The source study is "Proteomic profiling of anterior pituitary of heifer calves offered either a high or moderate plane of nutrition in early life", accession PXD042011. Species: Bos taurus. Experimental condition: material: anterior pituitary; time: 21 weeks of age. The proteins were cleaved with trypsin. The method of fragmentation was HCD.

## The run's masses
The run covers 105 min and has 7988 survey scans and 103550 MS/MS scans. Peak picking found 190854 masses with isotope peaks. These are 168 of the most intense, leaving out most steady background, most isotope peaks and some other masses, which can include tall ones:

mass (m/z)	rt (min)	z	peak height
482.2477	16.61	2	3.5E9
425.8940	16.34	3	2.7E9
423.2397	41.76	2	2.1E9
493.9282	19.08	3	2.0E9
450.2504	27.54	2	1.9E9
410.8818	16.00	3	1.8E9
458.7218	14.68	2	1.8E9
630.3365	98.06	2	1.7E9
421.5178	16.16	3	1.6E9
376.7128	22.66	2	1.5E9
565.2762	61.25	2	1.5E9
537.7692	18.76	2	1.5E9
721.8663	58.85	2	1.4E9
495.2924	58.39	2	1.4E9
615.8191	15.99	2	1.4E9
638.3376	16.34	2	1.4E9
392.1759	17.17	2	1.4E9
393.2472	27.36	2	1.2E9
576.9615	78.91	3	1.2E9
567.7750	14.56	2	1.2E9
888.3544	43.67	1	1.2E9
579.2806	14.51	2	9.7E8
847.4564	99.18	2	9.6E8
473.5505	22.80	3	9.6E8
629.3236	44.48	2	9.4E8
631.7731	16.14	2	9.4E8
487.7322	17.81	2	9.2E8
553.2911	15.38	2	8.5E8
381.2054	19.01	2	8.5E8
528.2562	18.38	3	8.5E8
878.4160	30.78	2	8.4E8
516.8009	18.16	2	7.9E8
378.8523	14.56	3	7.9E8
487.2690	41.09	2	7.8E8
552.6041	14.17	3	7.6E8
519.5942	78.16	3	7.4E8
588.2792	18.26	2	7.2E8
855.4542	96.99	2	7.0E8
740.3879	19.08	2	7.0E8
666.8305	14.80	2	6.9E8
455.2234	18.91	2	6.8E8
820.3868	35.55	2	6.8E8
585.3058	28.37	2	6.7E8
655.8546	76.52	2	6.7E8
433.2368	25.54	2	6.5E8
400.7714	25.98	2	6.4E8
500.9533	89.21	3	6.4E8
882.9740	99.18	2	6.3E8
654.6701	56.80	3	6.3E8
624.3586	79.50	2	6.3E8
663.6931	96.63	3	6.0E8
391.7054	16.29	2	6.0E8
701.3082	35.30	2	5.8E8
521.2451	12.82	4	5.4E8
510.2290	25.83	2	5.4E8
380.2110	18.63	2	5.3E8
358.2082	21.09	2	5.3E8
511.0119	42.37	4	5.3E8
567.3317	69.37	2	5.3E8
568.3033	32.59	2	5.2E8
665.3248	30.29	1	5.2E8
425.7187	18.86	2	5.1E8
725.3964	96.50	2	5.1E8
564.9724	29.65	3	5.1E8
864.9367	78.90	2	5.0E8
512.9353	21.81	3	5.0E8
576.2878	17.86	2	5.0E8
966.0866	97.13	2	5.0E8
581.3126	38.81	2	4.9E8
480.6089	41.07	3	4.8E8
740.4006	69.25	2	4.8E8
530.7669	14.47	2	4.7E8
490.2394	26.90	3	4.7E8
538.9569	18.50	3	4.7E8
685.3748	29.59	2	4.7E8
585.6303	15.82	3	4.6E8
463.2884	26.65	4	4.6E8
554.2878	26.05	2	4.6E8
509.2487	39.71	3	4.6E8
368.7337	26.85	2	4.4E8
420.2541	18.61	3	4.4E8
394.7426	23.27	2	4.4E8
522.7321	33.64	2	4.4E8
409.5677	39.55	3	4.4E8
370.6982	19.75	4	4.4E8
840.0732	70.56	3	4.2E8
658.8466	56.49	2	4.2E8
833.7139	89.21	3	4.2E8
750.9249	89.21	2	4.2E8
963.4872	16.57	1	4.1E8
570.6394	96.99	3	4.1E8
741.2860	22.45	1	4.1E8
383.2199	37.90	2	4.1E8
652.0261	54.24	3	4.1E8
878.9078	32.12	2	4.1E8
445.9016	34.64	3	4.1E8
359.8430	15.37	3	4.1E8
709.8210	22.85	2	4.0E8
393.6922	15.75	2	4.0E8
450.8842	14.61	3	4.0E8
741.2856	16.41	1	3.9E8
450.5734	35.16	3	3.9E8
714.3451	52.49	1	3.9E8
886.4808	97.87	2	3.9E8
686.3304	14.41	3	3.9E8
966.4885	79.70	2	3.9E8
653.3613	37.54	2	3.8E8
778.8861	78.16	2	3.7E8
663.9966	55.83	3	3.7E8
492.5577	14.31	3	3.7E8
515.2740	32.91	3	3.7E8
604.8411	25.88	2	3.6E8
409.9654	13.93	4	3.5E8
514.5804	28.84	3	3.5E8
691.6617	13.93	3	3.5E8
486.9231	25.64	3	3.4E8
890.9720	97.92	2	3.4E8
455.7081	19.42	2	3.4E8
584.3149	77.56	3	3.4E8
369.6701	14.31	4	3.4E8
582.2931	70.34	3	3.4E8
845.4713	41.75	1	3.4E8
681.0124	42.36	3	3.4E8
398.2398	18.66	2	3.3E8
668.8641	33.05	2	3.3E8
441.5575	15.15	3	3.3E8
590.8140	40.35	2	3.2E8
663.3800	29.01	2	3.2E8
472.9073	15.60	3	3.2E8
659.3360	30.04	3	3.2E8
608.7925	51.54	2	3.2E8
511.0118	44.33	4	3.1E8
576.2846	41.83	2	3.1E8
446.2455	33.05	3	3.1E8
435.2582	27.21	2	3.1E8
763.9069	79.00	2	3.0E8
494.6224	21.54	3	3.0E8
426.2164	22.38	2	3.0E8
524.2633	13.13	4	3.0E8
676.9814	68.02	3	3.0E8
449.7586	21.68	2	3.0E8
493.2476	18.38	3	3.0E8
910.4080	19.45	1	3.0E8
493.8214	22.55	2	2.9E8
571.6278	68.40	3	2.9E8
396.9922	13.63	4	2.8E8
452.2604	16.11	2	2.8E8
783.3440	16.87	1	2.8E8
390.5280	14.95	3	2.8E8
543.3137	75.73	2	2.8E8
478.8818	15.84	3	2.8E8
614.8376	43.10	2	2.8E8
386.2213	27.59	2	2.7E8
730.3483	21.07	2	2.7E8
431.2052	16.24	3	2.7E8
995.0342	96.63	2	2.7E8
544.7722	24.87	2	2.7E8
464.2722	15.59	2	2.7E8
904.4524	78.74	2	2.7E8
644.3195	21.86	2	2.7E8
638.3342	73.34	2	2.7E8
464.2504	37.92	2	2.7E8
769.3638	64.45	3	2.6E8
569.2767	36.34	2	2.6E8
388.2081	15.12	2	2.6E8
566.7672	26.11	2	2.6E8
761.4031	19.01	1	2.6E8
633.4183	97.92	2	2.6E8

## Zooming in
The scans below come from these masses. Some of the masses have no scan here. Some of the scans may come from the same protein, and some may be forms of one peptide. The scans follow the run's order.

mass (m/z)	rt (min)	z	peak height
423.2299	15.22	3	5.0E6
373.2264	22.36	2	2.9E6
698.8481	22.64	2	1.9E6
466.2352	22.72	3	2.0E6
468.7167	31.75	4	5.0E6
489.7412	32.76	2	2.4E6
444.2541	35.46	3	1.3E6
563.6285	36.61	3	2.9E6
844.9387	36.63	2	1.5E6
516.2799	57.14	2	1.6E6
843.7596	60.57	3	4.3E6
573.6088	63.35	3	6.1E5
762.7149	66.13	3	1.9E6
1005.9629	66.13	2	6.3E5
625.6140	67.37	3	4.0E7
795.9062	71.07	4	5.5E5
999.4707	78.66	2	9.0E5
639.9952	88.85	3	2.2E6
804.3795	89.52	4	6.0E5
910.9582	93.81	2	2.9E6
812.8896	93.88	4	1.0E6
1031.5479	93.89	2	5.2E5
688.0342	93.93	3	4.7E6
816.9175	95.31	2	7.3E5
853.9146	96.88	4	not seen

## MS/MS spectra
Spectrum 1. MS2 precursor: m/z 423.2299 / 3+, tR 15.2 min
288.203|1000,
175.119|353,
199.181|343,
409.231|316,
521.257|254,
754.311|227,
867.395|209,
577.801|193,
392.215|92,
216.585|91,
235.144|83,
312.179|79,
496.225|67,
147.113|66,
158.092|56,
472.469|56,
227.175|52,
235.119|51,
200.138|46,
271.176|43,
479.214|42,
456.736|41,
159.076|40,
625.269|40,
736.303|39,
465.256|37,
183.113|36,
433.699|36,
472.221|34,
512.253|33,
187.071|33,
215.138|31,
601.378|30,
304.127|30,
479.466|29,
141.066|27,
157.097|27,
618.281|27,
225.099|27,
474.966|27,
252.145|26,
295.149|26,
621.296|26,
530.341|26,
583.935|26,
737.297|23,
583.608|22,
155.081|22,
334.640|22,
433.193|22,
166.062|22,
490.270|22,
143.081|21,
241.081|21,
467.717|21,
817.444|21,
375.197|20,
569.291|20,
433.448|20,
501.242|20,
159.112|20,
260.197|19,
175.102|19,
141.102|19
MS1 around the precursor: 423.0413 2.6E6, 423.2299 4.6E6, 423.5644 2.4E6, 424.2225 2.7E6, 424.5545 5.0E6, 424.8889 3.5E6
Candidate sequences:
- LLEEHRSDLR | confident, 99%
Protein: CD34 molecule (CD34, A0A3Q1LL53)
Fragment annotation:
ion	m/z
y2	288.203
y1	175.119
a2	199.181
y8++	521.257
y9++	577.801
y6++	392.215
internal-HRSD	496.225
y1-NH3	158.092
b2	227.175
y2-NH3	271.176
y7++	456.736
y8-H2O++	512.253
y9-NH3++	569.291

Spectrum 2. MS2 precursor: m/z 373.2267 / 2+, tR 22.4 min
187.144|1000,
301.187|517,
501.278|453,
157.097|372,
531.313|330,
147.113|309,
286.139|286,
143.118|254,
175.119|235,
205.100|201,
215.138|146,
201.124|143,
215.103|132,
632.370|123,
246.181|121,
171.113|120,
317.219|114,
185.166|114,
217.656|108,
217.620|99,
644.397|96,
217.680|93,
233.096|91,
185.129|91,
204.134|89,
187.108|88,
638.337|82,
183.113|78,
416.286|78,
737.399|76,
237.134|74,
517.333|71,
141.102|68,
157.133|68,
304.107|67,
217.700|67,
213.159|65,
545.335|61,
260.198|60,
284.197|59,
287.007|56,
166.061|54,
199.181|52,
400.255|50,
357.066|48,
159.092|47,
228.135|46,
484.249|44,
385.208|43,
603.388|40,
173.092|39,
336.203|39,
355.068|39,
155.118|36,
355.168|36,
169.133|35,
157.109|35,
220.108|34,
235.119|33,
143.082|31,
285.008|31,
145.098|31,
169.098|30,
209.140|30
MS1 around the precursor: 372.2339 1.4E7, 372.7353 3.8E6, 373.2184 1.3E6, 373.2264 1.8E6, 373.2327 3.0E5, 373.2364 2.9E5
Candidate sequences:
- TLDVAVK | probable, 90%
Protein: Extended synaptotagmin-2 (ESYT2, A0AAA9SS32)
Fragment annotation:
ion	m/z
a2	187.144
y5	531.313
y1	147.113
internal-DVA	286.139
b2	215.138
y2	246.181
y3	317.219
y6	644.397
y4	416.286
internal-DVAV	385.208

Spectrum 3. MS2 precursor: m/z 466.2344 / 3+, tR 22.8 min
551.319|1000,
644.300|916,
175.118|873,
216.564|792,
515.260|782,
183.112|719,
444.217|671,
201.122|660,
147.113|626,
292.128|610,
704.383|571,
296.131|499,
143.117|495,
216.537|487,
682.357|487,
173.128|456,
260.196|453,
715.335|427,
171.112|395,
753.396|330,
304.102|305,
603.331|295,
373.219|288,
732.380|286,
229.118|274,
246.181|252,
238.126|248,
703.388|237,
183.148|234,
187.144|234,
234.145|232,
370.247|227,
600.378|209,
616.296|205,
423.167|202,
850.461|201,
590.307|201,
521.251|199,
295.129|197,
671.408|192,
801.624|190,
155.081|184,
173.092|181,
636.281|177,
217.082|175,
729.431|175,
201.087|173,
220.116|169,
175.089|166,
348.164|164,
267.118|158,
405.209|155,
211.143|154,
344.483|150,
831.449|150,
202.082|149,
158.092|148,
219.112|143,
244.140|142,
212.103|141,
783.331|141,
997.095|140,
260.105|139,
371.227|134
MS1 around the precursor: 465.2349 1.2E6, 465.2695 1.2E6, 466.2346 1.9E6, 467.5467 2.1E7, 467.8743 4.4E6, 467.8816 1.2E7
Candidate sequences:
- SRAEAEAMYQIK | confident, 99%
Protein: Keratin, type II cytoskeletal 8 (KRT8, P05786) (or a close relative)
Fragment annotation:
ion	m/z
y4	551.319
b6	644.300
b5	515.260
b4	444.217
y1	147.113
y5	682.357
y2	260.196
b7	715.335
y6	753.396
y3-H2O	370.247
internal-MYQ	423.167
internal-YQI	405.209
b3++	158.092
b2	244.140
y3-NH3	371.227

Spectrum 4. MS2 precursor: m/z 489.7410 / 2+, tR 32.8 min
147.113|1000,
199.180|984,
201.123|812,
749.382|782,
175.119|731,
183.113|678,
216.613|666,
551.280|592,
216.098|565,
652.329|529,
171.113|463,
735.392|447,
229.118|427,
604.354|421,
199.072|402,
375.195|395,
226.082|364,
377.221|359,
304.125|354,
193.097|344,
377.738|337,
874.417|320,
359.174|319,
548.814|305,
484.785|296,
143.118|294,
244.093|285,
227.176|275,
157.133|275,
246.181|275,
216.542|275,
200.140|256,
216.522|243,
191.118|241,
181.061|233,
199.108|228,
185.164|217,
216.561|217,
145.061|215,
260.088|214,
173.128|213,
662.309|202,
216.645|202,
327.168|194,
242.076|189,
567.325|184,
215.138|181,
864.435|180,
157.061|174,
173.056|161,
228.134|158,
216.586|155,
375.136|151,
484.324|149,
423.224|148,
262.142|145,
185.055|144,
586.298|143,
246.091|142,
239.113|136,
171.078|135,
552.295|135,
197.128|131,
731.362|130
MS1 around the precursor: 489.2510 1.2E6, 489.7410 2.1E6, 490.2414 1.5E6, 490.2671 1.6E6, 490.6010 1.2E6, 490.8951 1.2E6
Candidate sequences:
- NEMNIMVK | confident, 99%
Protein: Inositol monophosphatase 1 (IMPA1, P20456)
Fragment annotation:
ion	m/z
y1	147.113
a2	216.098
y6	735.392
y5	604.354
b2-H2O	226.082
y3	377.221
b2	244.093
y2	246.181
y7	864.435
b3	375.136

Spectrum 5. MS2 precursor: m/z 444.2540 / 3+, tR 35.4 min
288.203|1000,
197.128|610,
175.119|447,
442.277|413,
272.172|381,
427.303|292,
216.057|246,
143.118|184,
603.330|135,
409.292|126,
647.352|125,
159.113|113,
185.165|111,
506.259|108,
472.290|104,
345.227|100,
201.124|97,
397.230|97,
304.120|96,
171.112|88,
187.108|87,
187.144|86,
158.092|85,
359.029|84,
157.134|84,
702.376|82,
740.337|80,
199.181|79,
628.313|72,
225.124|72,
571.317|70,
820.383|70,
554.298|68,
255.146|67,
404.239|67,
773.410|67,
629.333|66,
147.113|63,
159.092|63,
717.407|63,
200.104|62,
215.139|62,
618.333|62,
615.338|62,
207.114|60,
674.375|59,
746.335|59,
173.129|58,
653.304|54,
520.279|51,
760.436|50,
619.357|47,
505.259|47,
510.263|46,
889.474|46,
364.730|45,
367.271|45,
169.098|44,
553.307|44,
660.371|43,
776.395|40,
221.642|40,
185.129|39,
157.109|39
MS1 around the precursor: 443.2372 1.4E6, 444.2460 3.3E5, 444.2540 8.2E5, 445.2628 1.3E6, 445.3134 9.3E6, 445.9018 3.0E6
Candidate sequences:
- LFRETIEPAVR | confident, 99%
Protein: Extended synaptotagmin-2 (ESYT2, A0AAA9SS32)
Fragment annotation:
ion	m/z
y1	175.119
y4	442.277
b5	647.352
y3	345.227
y1-NH3	158.092
y5	571.317
y5-NH3	554.298
b9-H2O++	520.279
b6	760.436
a5	619.357
b7	889.474
y5-H2O	553.307
y4++	221.642
y1-H2O	157.109

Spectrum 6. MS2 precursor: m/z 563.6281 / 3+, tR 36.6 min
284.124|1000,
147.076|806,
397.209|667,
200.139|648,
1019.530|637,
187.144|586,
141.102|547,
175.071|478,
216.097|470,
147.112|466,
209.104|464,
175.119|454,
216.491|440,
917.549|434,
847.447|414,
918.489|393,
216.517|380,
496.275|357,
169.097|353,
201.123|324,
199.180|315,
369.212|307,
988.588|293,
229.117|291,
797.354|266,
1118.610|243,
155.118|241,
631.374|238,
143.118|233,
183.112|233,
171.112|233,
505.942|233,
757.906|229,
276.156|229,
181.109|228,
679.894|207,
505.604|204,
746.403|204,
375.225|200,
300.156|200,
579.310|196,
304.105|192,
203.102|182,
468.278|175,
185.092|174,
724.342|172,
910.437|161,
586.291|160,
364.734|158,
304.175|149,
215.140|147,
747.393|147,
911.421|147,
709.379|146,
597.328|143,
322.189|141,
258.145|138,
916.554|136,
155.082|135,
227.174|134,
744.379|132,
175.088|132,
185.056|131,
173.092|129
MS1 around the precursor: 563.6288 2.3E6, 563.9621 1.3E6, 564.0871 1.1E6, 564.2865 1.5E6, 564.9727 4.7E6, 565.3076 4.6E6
Candidate sequences:
- SSPADLVTATDQKVEK | confident, 99%
Protein: Inositol monophosphatase 1 (IMPA1, P20456)
Fragment annotation:
ion	m/z
internal-PAD	284.124
a2	147.076
internal-PADL	397.209
y9	1019.530
b2	175.071
y1	147.112
y7	847.447
y8	918.489
internal-PADLV	496.275
y10	1118.610
y5	631.374
y14+++ 13C	505.942
y14++	757.906
y2	276.156
y14+++	505.604
y6	746.403
y3	375.225
internal-ADL	300.156
y13++	709.379
y2-H2O	258.145

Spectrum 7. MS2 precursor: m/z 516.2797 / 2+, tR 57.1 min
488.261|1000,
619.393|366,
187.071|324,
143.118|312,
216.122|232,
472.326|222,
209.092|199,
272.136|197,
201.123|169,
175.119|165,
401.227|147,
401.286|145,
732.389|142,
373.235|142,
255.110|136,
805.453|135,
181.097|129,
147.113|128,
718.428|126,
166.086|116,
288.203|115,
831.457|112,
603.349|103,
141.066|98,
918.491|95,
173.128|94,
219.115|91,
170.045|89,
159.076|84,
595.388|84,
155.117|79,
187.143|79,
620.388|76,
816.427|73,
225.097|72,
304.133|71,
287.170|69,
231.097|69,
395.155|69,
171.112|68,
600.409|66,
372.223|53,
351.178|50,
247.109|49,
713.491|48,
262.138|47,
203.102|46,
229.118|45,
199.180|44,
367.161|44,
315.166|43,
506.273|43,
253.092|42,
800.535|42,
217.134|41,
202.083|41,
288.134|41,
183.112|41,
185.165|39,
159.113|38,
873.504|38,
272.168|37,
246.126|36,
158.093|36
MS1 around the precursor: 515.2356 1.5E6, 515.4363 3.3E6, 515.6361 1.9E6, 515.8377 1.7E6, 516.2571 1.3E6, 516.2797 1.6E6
Candidate sequences:
- EPGEFALLR | confident, 99%
Protein: Beta-1,4-glucuronyltransferase 1 (B4GAT1, Q5EA01)
Fragment annotation:
ion	m/z
y5	619.393
y4	472.326
b2-H2O	209.092
y1	175.119
y3	401.286
y7	805.453
y2	288.203
b4-H2O	395.155
y1-NH3	158.093
Probable second peptide in the scan: LSVEDVLTR, 2+, precursor 516.29. Ions: b2 201.123, y5 603.349, y6 732.389, y7 831.457, y8 918.491

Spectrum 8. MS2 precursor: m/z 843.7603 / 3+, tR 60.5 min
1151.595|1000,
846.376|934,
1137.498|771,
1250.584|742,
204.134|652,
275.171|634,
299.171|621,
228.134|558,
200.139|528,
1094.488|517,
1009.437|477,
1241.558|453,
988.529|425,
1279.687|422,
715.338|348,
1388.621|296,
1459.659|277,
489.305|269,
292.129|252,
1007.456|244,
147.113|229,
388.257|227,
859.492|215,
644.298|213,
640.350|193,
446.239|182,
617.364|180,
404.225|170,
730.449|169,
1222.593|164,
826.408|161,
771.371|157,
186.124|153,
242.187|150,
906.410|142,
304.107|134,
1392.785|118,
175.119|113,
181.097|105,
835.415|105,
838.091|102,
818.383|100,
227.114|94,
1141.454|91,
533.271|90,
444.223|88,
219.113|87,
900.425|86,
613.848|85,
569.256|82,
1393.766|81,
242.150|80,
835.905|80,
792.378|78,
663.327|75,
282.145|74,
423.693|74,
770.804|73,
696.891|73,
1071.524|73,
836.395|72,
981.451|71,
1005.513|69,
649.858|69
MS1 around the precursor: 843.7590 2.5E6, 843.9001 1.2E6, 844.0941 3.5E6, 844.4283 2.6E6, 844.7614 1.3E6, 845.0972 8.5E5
Against scan 3, this peptide measures about 1132.58 Da heavier. Recurring here: scan 3's b4, b6, b7 and y1. Moved by the same mass: that scan's y2 to 1392.785 (y12 here).
Candidate sequences:
- SRAEAEAMYQIKYEELQTLAGK | confident, 99%
Protein: Keratin, type II cytoskeletal 8 (KRT8, P05786) (or a close relative)
Fragment annotation:
ion	m/z
y10	1151.595
b8	846.376
b10	1137.498
b11	1250.584
y2	204.134
y3	275.171
b9	1009.437
y9	988.529
y11	1279.687
b7	715.338
y5	489.305
internal-YQ	292.129
y1	147.113
y4	388.257
y8	859.492
b6	644.298
y11++	640.350
y6	617.364
y7	730.449
a11	1222.593
b13++	771.371
y2-H2O	186.124
internal-IK	242.187
y12	1392.785
precursor-NH3+++	838.091
a8	818.383
b2-NH3	227.114
b4	444.223
b15++	900.425
b10++	569.256
internal-QI	242.150
b14++	835.905
b8++	423.693
y12++	696.891
b18++	1071.524
a9	981.451
Probable second peptide in the scan: NIAFFSTNC[Carbamidomethyl]VEGTAR, 2+, precursor 843.90. Ions: y1 175.119, b2 228.134, b3 299.171, y4 404.225, b4 446.239, y5 533.271, y8 906.410, y9 1007.456, y10 1094.488, y11 1241.558, y12 1388.621, y13 1459.659

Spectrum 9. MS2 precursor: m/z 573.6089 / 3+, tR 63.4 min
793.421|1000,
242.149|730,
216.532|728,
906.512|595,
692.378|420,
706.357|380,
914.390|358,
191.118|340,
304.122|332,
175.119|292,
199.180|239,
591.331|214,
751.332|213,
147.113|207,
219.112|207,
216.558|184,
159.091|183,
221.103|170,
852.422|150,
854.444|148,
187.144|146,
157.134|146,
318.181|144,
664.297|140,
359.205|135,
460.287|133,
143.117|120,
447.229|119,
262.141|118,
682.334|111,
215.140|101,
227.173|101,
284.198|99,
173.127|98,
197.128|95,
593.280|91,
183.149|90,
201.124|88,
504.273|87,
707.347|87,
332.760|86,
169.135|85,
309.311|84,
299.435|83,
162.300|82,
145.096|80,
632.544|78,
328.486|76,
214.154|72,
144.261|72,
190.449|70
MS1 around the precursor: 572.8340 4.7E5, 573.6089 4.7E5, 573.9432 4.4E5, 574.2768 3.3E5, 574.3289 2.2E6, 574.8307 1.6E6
Candidate sequences:
- KMEFGIVYSC[Carbamidomethyl]LEDK | confident, 99%
Protein: Inositol monophosphatase 1 (IMPA1, P20456)
Fragment annotation:
ion	m/z
b6	706.357
y7	914.390
y6	751.332
y1	147.113
y5	664.297
y2	262.141
b5	593.280
y4	504.273
Probable second peptide in the scan: GAILTTMLATR, 2+, precursor 574.33. Ions: y1 175.119, b3 242.149, y4 460.287, y5 591.331, y6 692.378, y7 793.421, y8 906.512

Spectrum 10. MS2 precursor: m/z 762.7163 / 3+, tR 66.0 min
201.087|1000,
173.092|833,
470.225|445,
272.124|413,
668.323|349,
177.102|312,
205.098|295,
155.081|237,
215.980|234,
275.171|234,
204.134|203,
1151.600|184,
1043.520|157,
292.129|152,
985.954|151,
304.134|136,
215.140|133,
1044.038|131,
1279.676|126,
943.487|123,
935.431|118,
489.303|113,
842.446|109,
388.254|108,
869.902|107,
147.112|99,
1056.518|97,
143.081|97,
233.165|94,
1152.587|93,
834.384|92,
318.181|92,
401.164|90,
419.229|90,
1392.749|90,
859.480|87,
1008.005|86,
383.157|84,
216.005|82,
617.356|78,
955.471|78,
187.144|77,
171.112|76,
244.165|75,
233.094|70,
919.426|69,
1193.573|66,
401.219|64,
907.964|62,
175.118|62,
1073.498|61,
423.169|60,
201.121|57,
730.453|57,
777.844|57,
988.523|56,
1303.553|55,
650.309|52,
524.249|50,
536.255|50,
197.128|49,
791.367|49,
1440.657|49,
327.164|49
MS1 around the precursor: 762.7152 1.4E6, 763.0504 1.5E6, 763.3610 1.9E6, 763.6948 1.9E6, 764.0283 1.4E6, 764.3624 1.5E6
Against scan 8, the neutral mass is about 243.13 Da lighter. Shared peaks include scan 8's y4, y5, y6, y7, y8, y9, y10 and y11. Moved by the same mass: that scan's b4 to 201.087 (b2 here), b6 to 401.164 (b4 here).
Candidate sequences:
- AEAEAMYQIKYEELQTLAGK | confident, 99%
Protein: Keratin, type II cytoskeletal 8 (KRT8, P05786) (or a close relative)
Fragment annotation:
ion	m/z
b2	201.087
a2	173.092
b3	272.124
y3	275.171
y2	204.134
y10	1151.600
y18++	1043.520
internal-YQ	292.129
internal-TL	215.140
y11	1279.676
y16++	943.487
y5	489.303
y14++	842.446
y4	388.254
y1	147.112
b4	401.164
y12	1392.749
y8	859.480
y17++	1008.005
b4-H2O	383.157
y6	617.356
internal-TL-CO	187.144
y15++	907.964
internal-MYQ	423.169
y7	730.453
y9	988.523
internal-MYQI	536.255
internal-TL-H2O	197.128

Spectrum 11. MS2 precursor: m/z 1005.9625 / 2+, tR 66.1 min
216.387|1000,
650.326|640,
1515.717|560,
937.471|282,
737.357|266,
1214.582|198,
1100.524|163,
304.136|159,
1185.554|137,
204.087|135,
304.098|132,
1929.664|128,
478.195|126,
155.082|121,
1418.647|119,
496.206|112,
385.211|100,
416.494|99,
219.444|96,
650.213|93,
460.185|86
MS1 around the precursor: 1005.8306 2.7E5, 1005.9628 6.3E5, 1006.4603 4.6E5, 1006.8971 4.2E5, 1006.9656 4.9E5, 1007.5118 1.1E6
Candidate sequences:
- SSYGTPGFNYSLSPGSFSR | probable, 90%
Protein: Keratin, type II cytoskeletal 8 (KRT8, P05786) (or a close relative)
Fragment annotation:
ion	m/z
y6	650.326
y14	1515.717
y9	937.471
y7	737.357
y11	1214.582
y10	1100.524
b5-H2O	478.195
internal-PG	155.082
y13	1418.647
b5	496.206

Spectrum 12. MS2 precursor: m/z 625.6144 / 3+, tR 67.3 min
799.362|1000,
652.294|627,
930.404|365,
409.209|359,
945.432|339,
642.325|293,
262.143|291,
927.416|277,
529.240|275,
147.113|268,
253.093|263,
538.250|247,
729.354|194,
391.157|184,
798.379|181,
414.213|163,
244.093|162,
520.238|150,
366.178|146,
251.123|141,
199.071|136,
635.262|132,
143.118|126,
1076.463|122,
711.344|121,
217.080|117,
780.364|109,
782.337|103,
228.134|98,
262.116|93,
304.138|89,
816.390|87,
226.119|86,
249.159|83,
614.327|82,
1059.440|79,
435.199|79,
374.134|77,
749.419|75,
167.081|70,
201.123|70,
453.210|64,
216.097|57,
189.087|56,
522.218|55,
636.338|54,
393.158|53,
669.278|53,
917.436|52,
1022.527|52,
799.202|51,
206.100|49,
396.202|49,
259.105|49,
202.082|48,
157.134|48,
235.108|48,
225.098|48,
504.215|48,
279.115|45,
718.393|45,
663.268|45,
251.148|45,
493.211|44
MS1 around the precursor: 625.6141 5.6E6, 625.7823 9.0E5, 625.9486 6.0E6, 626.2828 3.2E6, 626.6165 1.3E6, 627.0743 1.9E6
Candidate sequences: no reliable match

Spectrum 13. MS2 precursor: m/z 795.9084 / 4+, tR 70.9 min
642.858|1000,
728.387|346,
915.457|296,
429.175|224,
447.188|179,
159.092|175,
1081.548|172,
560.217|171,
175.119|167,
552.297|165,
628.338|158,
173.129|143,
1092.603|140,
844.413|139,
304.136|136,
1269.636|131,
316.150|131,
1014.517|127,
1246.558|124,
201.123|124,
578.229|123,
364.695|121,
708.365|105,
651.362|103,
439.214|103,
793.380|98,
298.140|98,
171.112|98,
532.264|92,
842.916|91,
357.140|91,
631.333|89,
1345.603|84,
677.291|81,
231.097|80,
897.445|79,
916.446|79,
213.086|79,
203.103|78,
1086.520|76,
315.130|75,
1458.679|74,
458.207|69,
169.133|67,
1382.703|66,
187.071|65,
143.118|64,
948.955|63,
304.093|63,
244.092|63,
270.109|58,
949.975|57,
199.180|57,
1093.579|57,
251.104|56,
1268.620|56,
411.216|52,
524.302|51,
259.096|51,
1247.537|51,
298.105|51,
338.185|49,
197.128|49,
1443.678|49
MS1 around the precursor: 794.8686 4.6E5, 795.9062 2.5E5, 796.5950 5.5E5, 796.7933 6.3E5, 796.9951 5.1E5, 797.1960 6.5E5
Candidate sequences:
- VAMHLVC[Carbamidomethyl]PSRYEAAVPDPREPGEFALLR | probable, 90%
Protein: Beta-1,4-glucuronyltransferase 1 (B4GAT1, Q5EA01)
Fragment annotation:
ion	m/z
y11++	642.858
y1	175.119
b5	552.297
y9-NH3	1014.517
b6	651.362
b4	439.214
b14++	793.380
b2	171.112
b15++	842.916
y12-NH3	1382.703
a2	143.118
b17++	948.955
y19++	1093.579
a4	411.216
a5	524.302
b12	1443.678

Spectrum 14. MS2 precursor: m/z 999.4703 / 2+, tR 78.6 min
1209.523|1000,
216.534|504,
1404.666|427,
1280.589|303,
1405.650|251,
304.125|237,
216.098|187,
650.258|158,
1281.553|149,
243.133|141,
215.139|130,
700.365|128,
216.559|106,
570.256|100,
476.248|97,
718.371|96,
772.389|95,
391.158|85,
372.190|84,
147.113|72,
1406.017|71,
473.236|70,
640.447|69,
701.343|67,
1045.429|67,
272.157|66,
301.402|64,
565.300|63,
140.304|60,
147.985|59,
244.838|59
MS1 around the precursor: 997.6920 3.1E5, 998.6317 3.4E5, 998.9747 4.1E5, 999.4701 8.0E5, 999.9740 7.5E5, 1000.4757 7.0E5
Candidate sequences:
- EIFTNLAPFSEVSDDGEK | probable, 90%
Protein: DENN domain containing 10 (DENND10, A0ABI0NIS7)
Fragment annotation:
ion	m/z
y11	1209.523
y12	1280.589
internal-TN	216.098
y6	650.258
b2	243.133
a2	215.139
b6-H2O	700.365
internal-IFTN	476.248
b6	718.371
b7-NH3	772.389
b3-H2O	372.190
y1	147.113
b4-H2O	473.236
b6-NH3	701.343

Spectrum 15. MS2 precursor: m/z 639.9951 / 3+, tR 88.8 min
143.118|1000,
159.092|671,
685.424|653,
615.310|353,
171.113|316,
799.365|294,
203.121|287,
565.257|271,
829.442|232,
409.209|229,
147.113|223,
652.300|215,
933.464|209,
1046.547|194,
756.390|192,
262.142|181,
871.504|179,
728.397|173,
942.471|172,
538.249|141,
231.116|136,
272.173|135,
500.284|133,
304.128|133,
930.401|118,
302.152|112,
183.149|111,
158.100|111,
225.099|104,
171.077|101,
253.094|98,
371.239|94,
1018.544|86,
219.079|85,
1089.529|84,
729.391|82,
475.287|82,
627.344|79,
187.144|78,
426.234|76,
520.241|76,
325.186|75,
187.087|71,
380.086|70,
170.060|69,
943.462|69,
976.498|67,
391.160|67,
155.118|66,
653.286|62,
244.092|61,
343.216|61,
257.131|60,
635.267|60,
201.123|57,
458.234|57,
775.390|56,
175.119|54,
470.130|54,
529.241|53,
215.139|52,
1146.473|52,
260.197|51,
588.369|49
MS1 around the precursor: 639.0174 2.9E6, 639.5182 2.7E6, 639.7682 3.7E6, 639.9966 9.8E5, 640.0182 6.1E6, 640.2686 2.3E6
Candidate sequences:
- ERLLDEWFTLDEVPR | confident, 99%
Protein: Extended synaptotagmin-2 (ESYT2, A0AAA9SS32)
Fragment annotation:
ion	m/z
imm W	159.092
y5	615.310
y7	829.442
b6	756.390
y6	728.397
b7	942.471
y2	272.173
y4	500.284
y3	371.239
b8	1089.529
b5	627.344
y8	976.498
y1	175.119
Probable second peptide in the scan: RFTC[Carbamidomethyl]PLTGLWPINTLK, 3+, precursor 639.69. Ions: y1 147.113, y2 260.197, y4 475.287, b4 565.257, y5 588.369, y6 685.424, b6 775.390, y7 871.504, b8 933.464, b9 1046.547

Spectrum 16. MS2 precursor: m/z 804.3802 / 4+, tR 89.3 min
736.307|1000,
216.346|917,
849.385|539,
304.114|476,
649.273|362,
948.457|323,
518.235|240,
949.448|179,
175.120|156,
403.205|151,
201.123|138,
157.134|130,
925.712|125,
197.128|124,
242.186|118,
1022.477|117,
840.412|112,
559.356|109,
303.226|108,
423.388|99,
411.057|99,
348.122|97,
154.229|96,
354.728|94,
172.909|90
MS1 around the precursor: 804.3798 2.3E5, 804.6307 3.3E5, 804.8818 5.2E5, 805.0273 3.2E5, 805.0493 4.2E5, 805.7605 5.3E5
Candidate sequences:
- QLYEEEIREMQSQISDTSVVLSMDNNR | probable, 90%
Protein: a variant or close relative of Keratin, type II cytoskeletal 8 (KRT8, P05786)
Fragment annotation:
ion	m/z
y6	736.307
y7	849.385
internal-SDT	304.114
y5	649.273
y8	948.457
y4	518.235
y1	175.120
y3	403.205
internal-IS	201.123

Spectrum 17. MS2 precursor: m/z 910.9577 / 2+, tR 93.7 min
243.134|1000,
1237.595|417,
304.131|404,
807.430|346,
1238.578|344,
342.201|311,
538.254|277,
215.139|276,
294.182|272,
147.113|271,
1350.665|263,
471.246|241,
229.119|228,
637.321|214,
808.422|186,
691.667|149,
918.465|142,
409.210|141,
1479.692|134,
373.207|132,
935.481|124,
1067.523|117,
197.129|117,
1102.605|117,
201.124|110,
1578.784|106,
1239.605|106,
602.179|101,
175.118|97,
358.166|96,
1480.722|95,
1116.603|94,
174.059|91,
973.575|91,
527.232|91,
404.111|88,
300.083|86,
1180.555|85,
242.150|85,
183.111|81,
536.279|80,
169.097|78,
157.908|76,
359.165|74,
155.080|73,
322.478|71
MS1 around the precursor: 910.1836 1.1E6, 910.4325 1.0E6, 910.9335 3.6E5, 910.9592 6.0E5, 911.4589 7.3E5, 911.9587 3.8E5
Candidate sequences:
- LEVELGNMQGLVEDFK | confident, 99%
Protein: Keratin, type II cytoskeletal 8 (KRT8, P05786) (or a close relative)
Fragment annotation:
ion	m/z
b2	243.134
y11	1237.595
y7	807.430
b3	342.201
y4	538.254
a2	215.139
y2	294.182
y1	147.113
y12	1350.665
b4	471.246
internal-EV	229.119
y5	637.321
y8-NH3	918.465
y3	409.210
y13	1479.692
y8	935.481
internal-EV-CO	201.124
y14	1578.784
y10	1180.555

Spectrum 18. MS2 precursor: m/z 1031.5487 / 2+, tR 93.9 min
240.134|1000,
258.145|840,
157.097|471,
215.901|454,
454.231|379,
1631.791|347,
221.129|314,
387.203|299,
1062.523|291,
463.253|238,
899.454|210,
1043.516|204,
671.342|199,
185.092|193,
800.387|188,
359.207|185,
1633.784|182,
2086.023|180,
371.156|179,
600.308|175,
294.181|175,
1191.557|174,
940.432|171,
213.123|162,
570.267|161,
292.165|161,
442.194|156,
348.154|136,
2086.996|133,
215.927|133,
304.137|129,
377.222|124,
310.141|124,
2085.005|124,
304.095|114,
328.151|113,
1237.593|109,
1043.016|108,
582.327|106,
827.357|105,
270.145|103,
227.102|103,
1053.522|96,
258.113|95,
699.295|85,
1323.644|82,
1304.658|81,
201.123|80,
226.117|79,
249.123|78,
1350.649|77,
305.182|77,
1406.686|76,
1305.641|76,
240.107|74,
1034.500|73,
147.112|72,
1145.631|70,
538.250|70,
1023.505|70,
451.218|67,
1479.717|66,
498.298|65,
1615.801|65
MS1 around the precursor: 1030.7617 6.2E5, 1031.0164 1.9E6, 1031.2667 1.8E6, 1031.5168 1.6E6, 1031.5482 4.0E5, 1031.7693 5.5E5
Compared with scan 17, this peptide measures about 241.18 Da heavier. The peaks in common include that scan's y1, y2, y4, y11, y12 and y13.
Candidate sequences:
- LKLEVELGNMQGLVEDFK | probable, 90%
Protein: Keratin, type II cytoskeletal 8 (KRT8, P05786) (or a close relative)
Fragment annotation:
ion	m/z
y2	294.181
y11	1237.593
y12	1350.649
y1	147.112
y4	538.250
y13	1479.717

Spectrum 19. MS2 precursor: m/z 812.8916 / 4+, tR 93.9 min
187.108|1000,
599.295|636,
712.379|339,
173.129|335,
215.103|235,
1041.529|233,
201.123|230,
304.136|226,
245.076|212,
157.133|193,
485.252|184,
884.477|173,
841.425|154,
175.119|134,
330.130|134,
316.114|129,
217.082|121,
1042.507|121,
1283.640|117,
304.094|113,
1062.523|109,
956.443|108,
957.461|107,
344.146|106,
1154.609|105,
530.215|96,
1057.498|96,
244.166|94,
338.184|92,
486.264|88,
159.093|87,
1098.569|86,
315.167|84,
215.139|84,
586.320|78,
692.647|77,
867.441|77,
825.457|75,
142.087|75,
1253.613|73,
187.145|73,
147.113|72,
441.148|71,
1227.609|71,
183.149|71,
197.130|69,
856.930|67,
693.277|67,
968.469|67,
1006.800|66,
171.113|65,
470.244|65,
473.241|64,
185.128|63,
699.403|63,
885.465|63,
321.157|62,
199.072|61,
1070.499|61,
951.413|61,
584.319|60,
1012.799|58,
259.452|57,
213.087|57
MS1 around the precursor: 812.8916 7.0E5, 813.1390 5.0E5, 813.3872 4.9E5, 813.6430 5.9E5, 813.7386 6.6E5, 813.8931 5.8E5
Candidate sequences:
- DVDEAYMNKVELESRLEGLTDEINFYR | confident, 99%
Protein: Keratin, type II cytoskeletal 8 (KRT8, P05786) (or a close relative)
Fragment annotation:
ion	m/z
a2	187.108
y4	599.295
y5	712.379
b2	215.103
internal-DE	245.076
y3	485.252
y6	841.425
y1	175.119
b3	330.130
internal-DEA	316.114
internal-ES	217.082
y17++	1042.507
y7	956.443
internal-VDE	344.146
b5	530.215
y8	1057.498
y2	338.184
internal-LESR	486.264
internal-LT	215.139
internal-LT-CO	187.145
y10	1227.609
internal-LT-H2O	197.130
y14++	856.930
b6	693.277
internal-GL	171.113
y2-NH3	321.157
internal-ES-H2O	199.072

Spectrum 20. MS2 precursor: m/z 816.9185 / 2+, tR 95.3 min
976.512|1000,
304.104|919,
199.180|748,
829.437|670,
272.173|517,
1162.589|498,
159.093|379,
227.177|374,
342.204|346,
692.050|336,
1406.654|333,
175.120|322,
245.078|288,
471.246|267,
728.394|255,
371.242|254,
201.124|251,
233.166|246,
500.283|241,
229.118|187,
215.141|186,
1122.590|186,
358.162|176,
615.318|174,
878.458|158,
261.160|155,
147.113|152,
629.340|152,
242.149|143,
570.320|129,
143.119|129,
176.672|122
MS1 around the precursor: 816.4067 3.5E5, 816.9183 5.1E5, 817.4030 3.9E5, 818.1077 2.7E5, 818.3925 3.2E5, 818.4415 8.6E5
Against scan 15, the neutral mass is about 285.14 Da lighter. The peaks in common include scan 15's y1, y2, y3, y4, y5, y6, y7 and y8. Shifted by that mass: that scan's b5 to 342.204 (b3 here), b6 to 471.246 (b4 here).
Candidate sequences:
- LLDEWFTLDEVPR | confident, 99%
Protein: Extended synaptotagmin-2 (ESYT2, A0AAA9SS32)
Fragment annotation:
ion	m/z
y8	976.512
a2	199.180
y7	829.437
y2	272.173
y9	1162.589
imm W	159.093
b2	227.177
b3	342.204
y11	1406.654
y1	175.120
internal-DE	245.078
b4	471.246
y6	728.394
y3	371.242
internal-LD-CO	201.124
y4	500.283
internal-LD	229.118
internal-TL	215.141
internal-LDE	358.162
y5	615.318

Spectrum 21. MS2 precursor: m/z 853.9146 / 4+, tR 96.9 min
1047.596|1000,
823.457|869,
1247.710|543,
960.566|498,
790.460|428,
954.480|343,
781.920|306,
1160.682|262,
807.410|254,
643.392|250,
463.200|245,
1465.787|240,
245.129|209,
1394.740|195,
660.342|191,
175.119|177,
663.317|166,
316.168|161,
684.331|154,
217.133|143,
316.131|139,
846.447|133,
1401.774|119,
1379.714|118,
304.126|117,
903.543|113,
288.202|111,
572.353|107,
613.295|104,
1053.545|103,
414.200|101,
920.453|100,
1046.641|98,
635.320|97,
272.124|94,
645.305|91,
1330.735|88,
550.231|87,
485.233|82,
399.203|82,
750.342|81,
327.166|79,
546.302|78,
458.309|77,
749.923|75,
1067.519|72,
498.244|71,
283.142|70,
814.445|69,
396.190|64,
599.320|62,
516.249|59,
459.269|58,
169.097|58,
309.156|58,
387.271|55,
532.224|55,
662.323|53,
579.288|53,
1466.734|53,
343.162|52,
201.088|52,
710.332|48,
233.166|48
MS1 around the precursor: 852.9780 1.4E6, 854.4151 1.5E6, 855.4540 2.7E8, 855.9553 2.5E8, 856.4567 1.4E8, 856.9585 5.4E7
Candidate sequences:
- AEAAAAQAPAAGPGQMSFTFASPTQVFFNSANVR | probable, 90%
Protein: ATP synthase F(1) complex subunit delta, mitochondrial (ATP5F1D, P05630)
Fragment annotation:
ion	m/z
y8	954.480
y7	807.410
y6	660.342
y1	175.119
b8	684.331
y12	1379.714
b7	613.295
y9	1053.545
b5	414.200
b3	272.124
b6	485.233
internal-PTQ	327.166
y5	546.302
y19-NH3++	1067.519
internal-PGQ	283.142
b5-H2O	396.190
y4	459.269
internal-PTQ-H2O	309.156
y13	1466.734
b4	343.162
b2	201.088

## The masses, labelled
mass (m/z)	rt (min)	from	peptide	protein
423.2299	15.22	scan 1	LLEEHRSDLR	CD34
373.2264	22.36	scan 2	TLDVAVK	ESYT2
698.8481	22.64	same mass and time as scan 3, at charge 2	SRAEAEAMYQIK	KRT8 (or a close relative)
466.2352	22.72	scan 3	SRAEAEAMYQIK	KRT8 (or a close relative)
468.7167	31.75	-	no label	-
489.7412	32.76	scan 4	NEMNIMVK	IMPA1
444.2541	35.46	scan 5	LFRETIEPAVR	ESYT2
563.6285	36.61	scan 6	SSPADLVTATDQKVEK	IMPA1
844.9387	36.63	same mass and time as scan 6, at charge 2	SSPADLVTATDQKVEK	IMPA1
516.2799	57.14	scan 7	EPGEFALLR	B4GAT1
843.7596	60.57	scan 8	SRAEAEAMYQIKYEELQTLAGK	KRT8 (or a close relative)
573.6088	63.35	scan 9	KMEFGIVYSC[Carbamidomethyl]LEDK	IMPA1
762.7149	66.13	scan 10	AEAEAMYQIKYEELQTLAGK	KRT8 (or a close relative)
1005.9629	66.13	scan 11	SSYGTPGFNYSLSPGSFSR	KRT8 (or a close relative)
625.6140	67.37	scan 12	no label	-
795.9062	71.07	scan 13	VAMHLVC[Carbamidomethyl]PSRYEAAVPDPREPGEFALLR	B4GAT1
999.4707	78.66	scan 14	EIFTNLAPFSEVSDDGEK	DENND10
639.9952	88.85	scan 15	ERLLDEWFTLDEVPR	ESYT2
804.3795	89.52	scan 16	QLYEEEIREMQSQISDTSVVLSMDNNR	a variant or close relative of KRT8
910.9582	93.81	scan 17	LEVELGNMQGLVEDFK	KRT8 (or a close relative)
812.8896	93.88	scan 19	DVDEAYMNKVELESRLEGLTDEINFYR	KRT8 (or a close relative)
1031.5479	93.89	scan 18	LKLEVELGNMQGLVEDFK	KRT8 (or a close relative)
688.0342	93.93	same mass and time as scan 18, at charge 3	LKLEVELGNMQGLVEDFK	KRT8 (or a close relative)
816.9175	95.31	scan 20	LLDEWFTLDEVPR	ESYT2
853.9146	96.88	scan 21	AEAAAAQAPAAGPGQMSFTFASPTQVFFNSANVR	ATP5F1D

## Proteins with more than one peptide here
- Scans 2, 5, 15 and 20: 4 peptides of Extended synaptotagmin-2 (ESYT2, A0AAA9SS32). These scans cover residues 199-209, 465-479 and 877-883 of its 929 residues.
- Scans 3, 8, 10, 11, 16, 17, 18 and 19: 8 peptides of Keratin, type II cytoskeletal 8 (KRT8, P05786) or of its close relatives.
- Scans 4, 6 and 9: 3 peptides of Inositol monophosphatase 1 (IMPA1, P20456). These scans cover residues 29-52 and 116-129 of its 277 residues.
- Scans 7 and 13: 2 peptides of Beta-1,4-glucuronyltransferase 1 (B4GAT1, Q5EA01). These scans cover residues 153-180 of its 415 residues.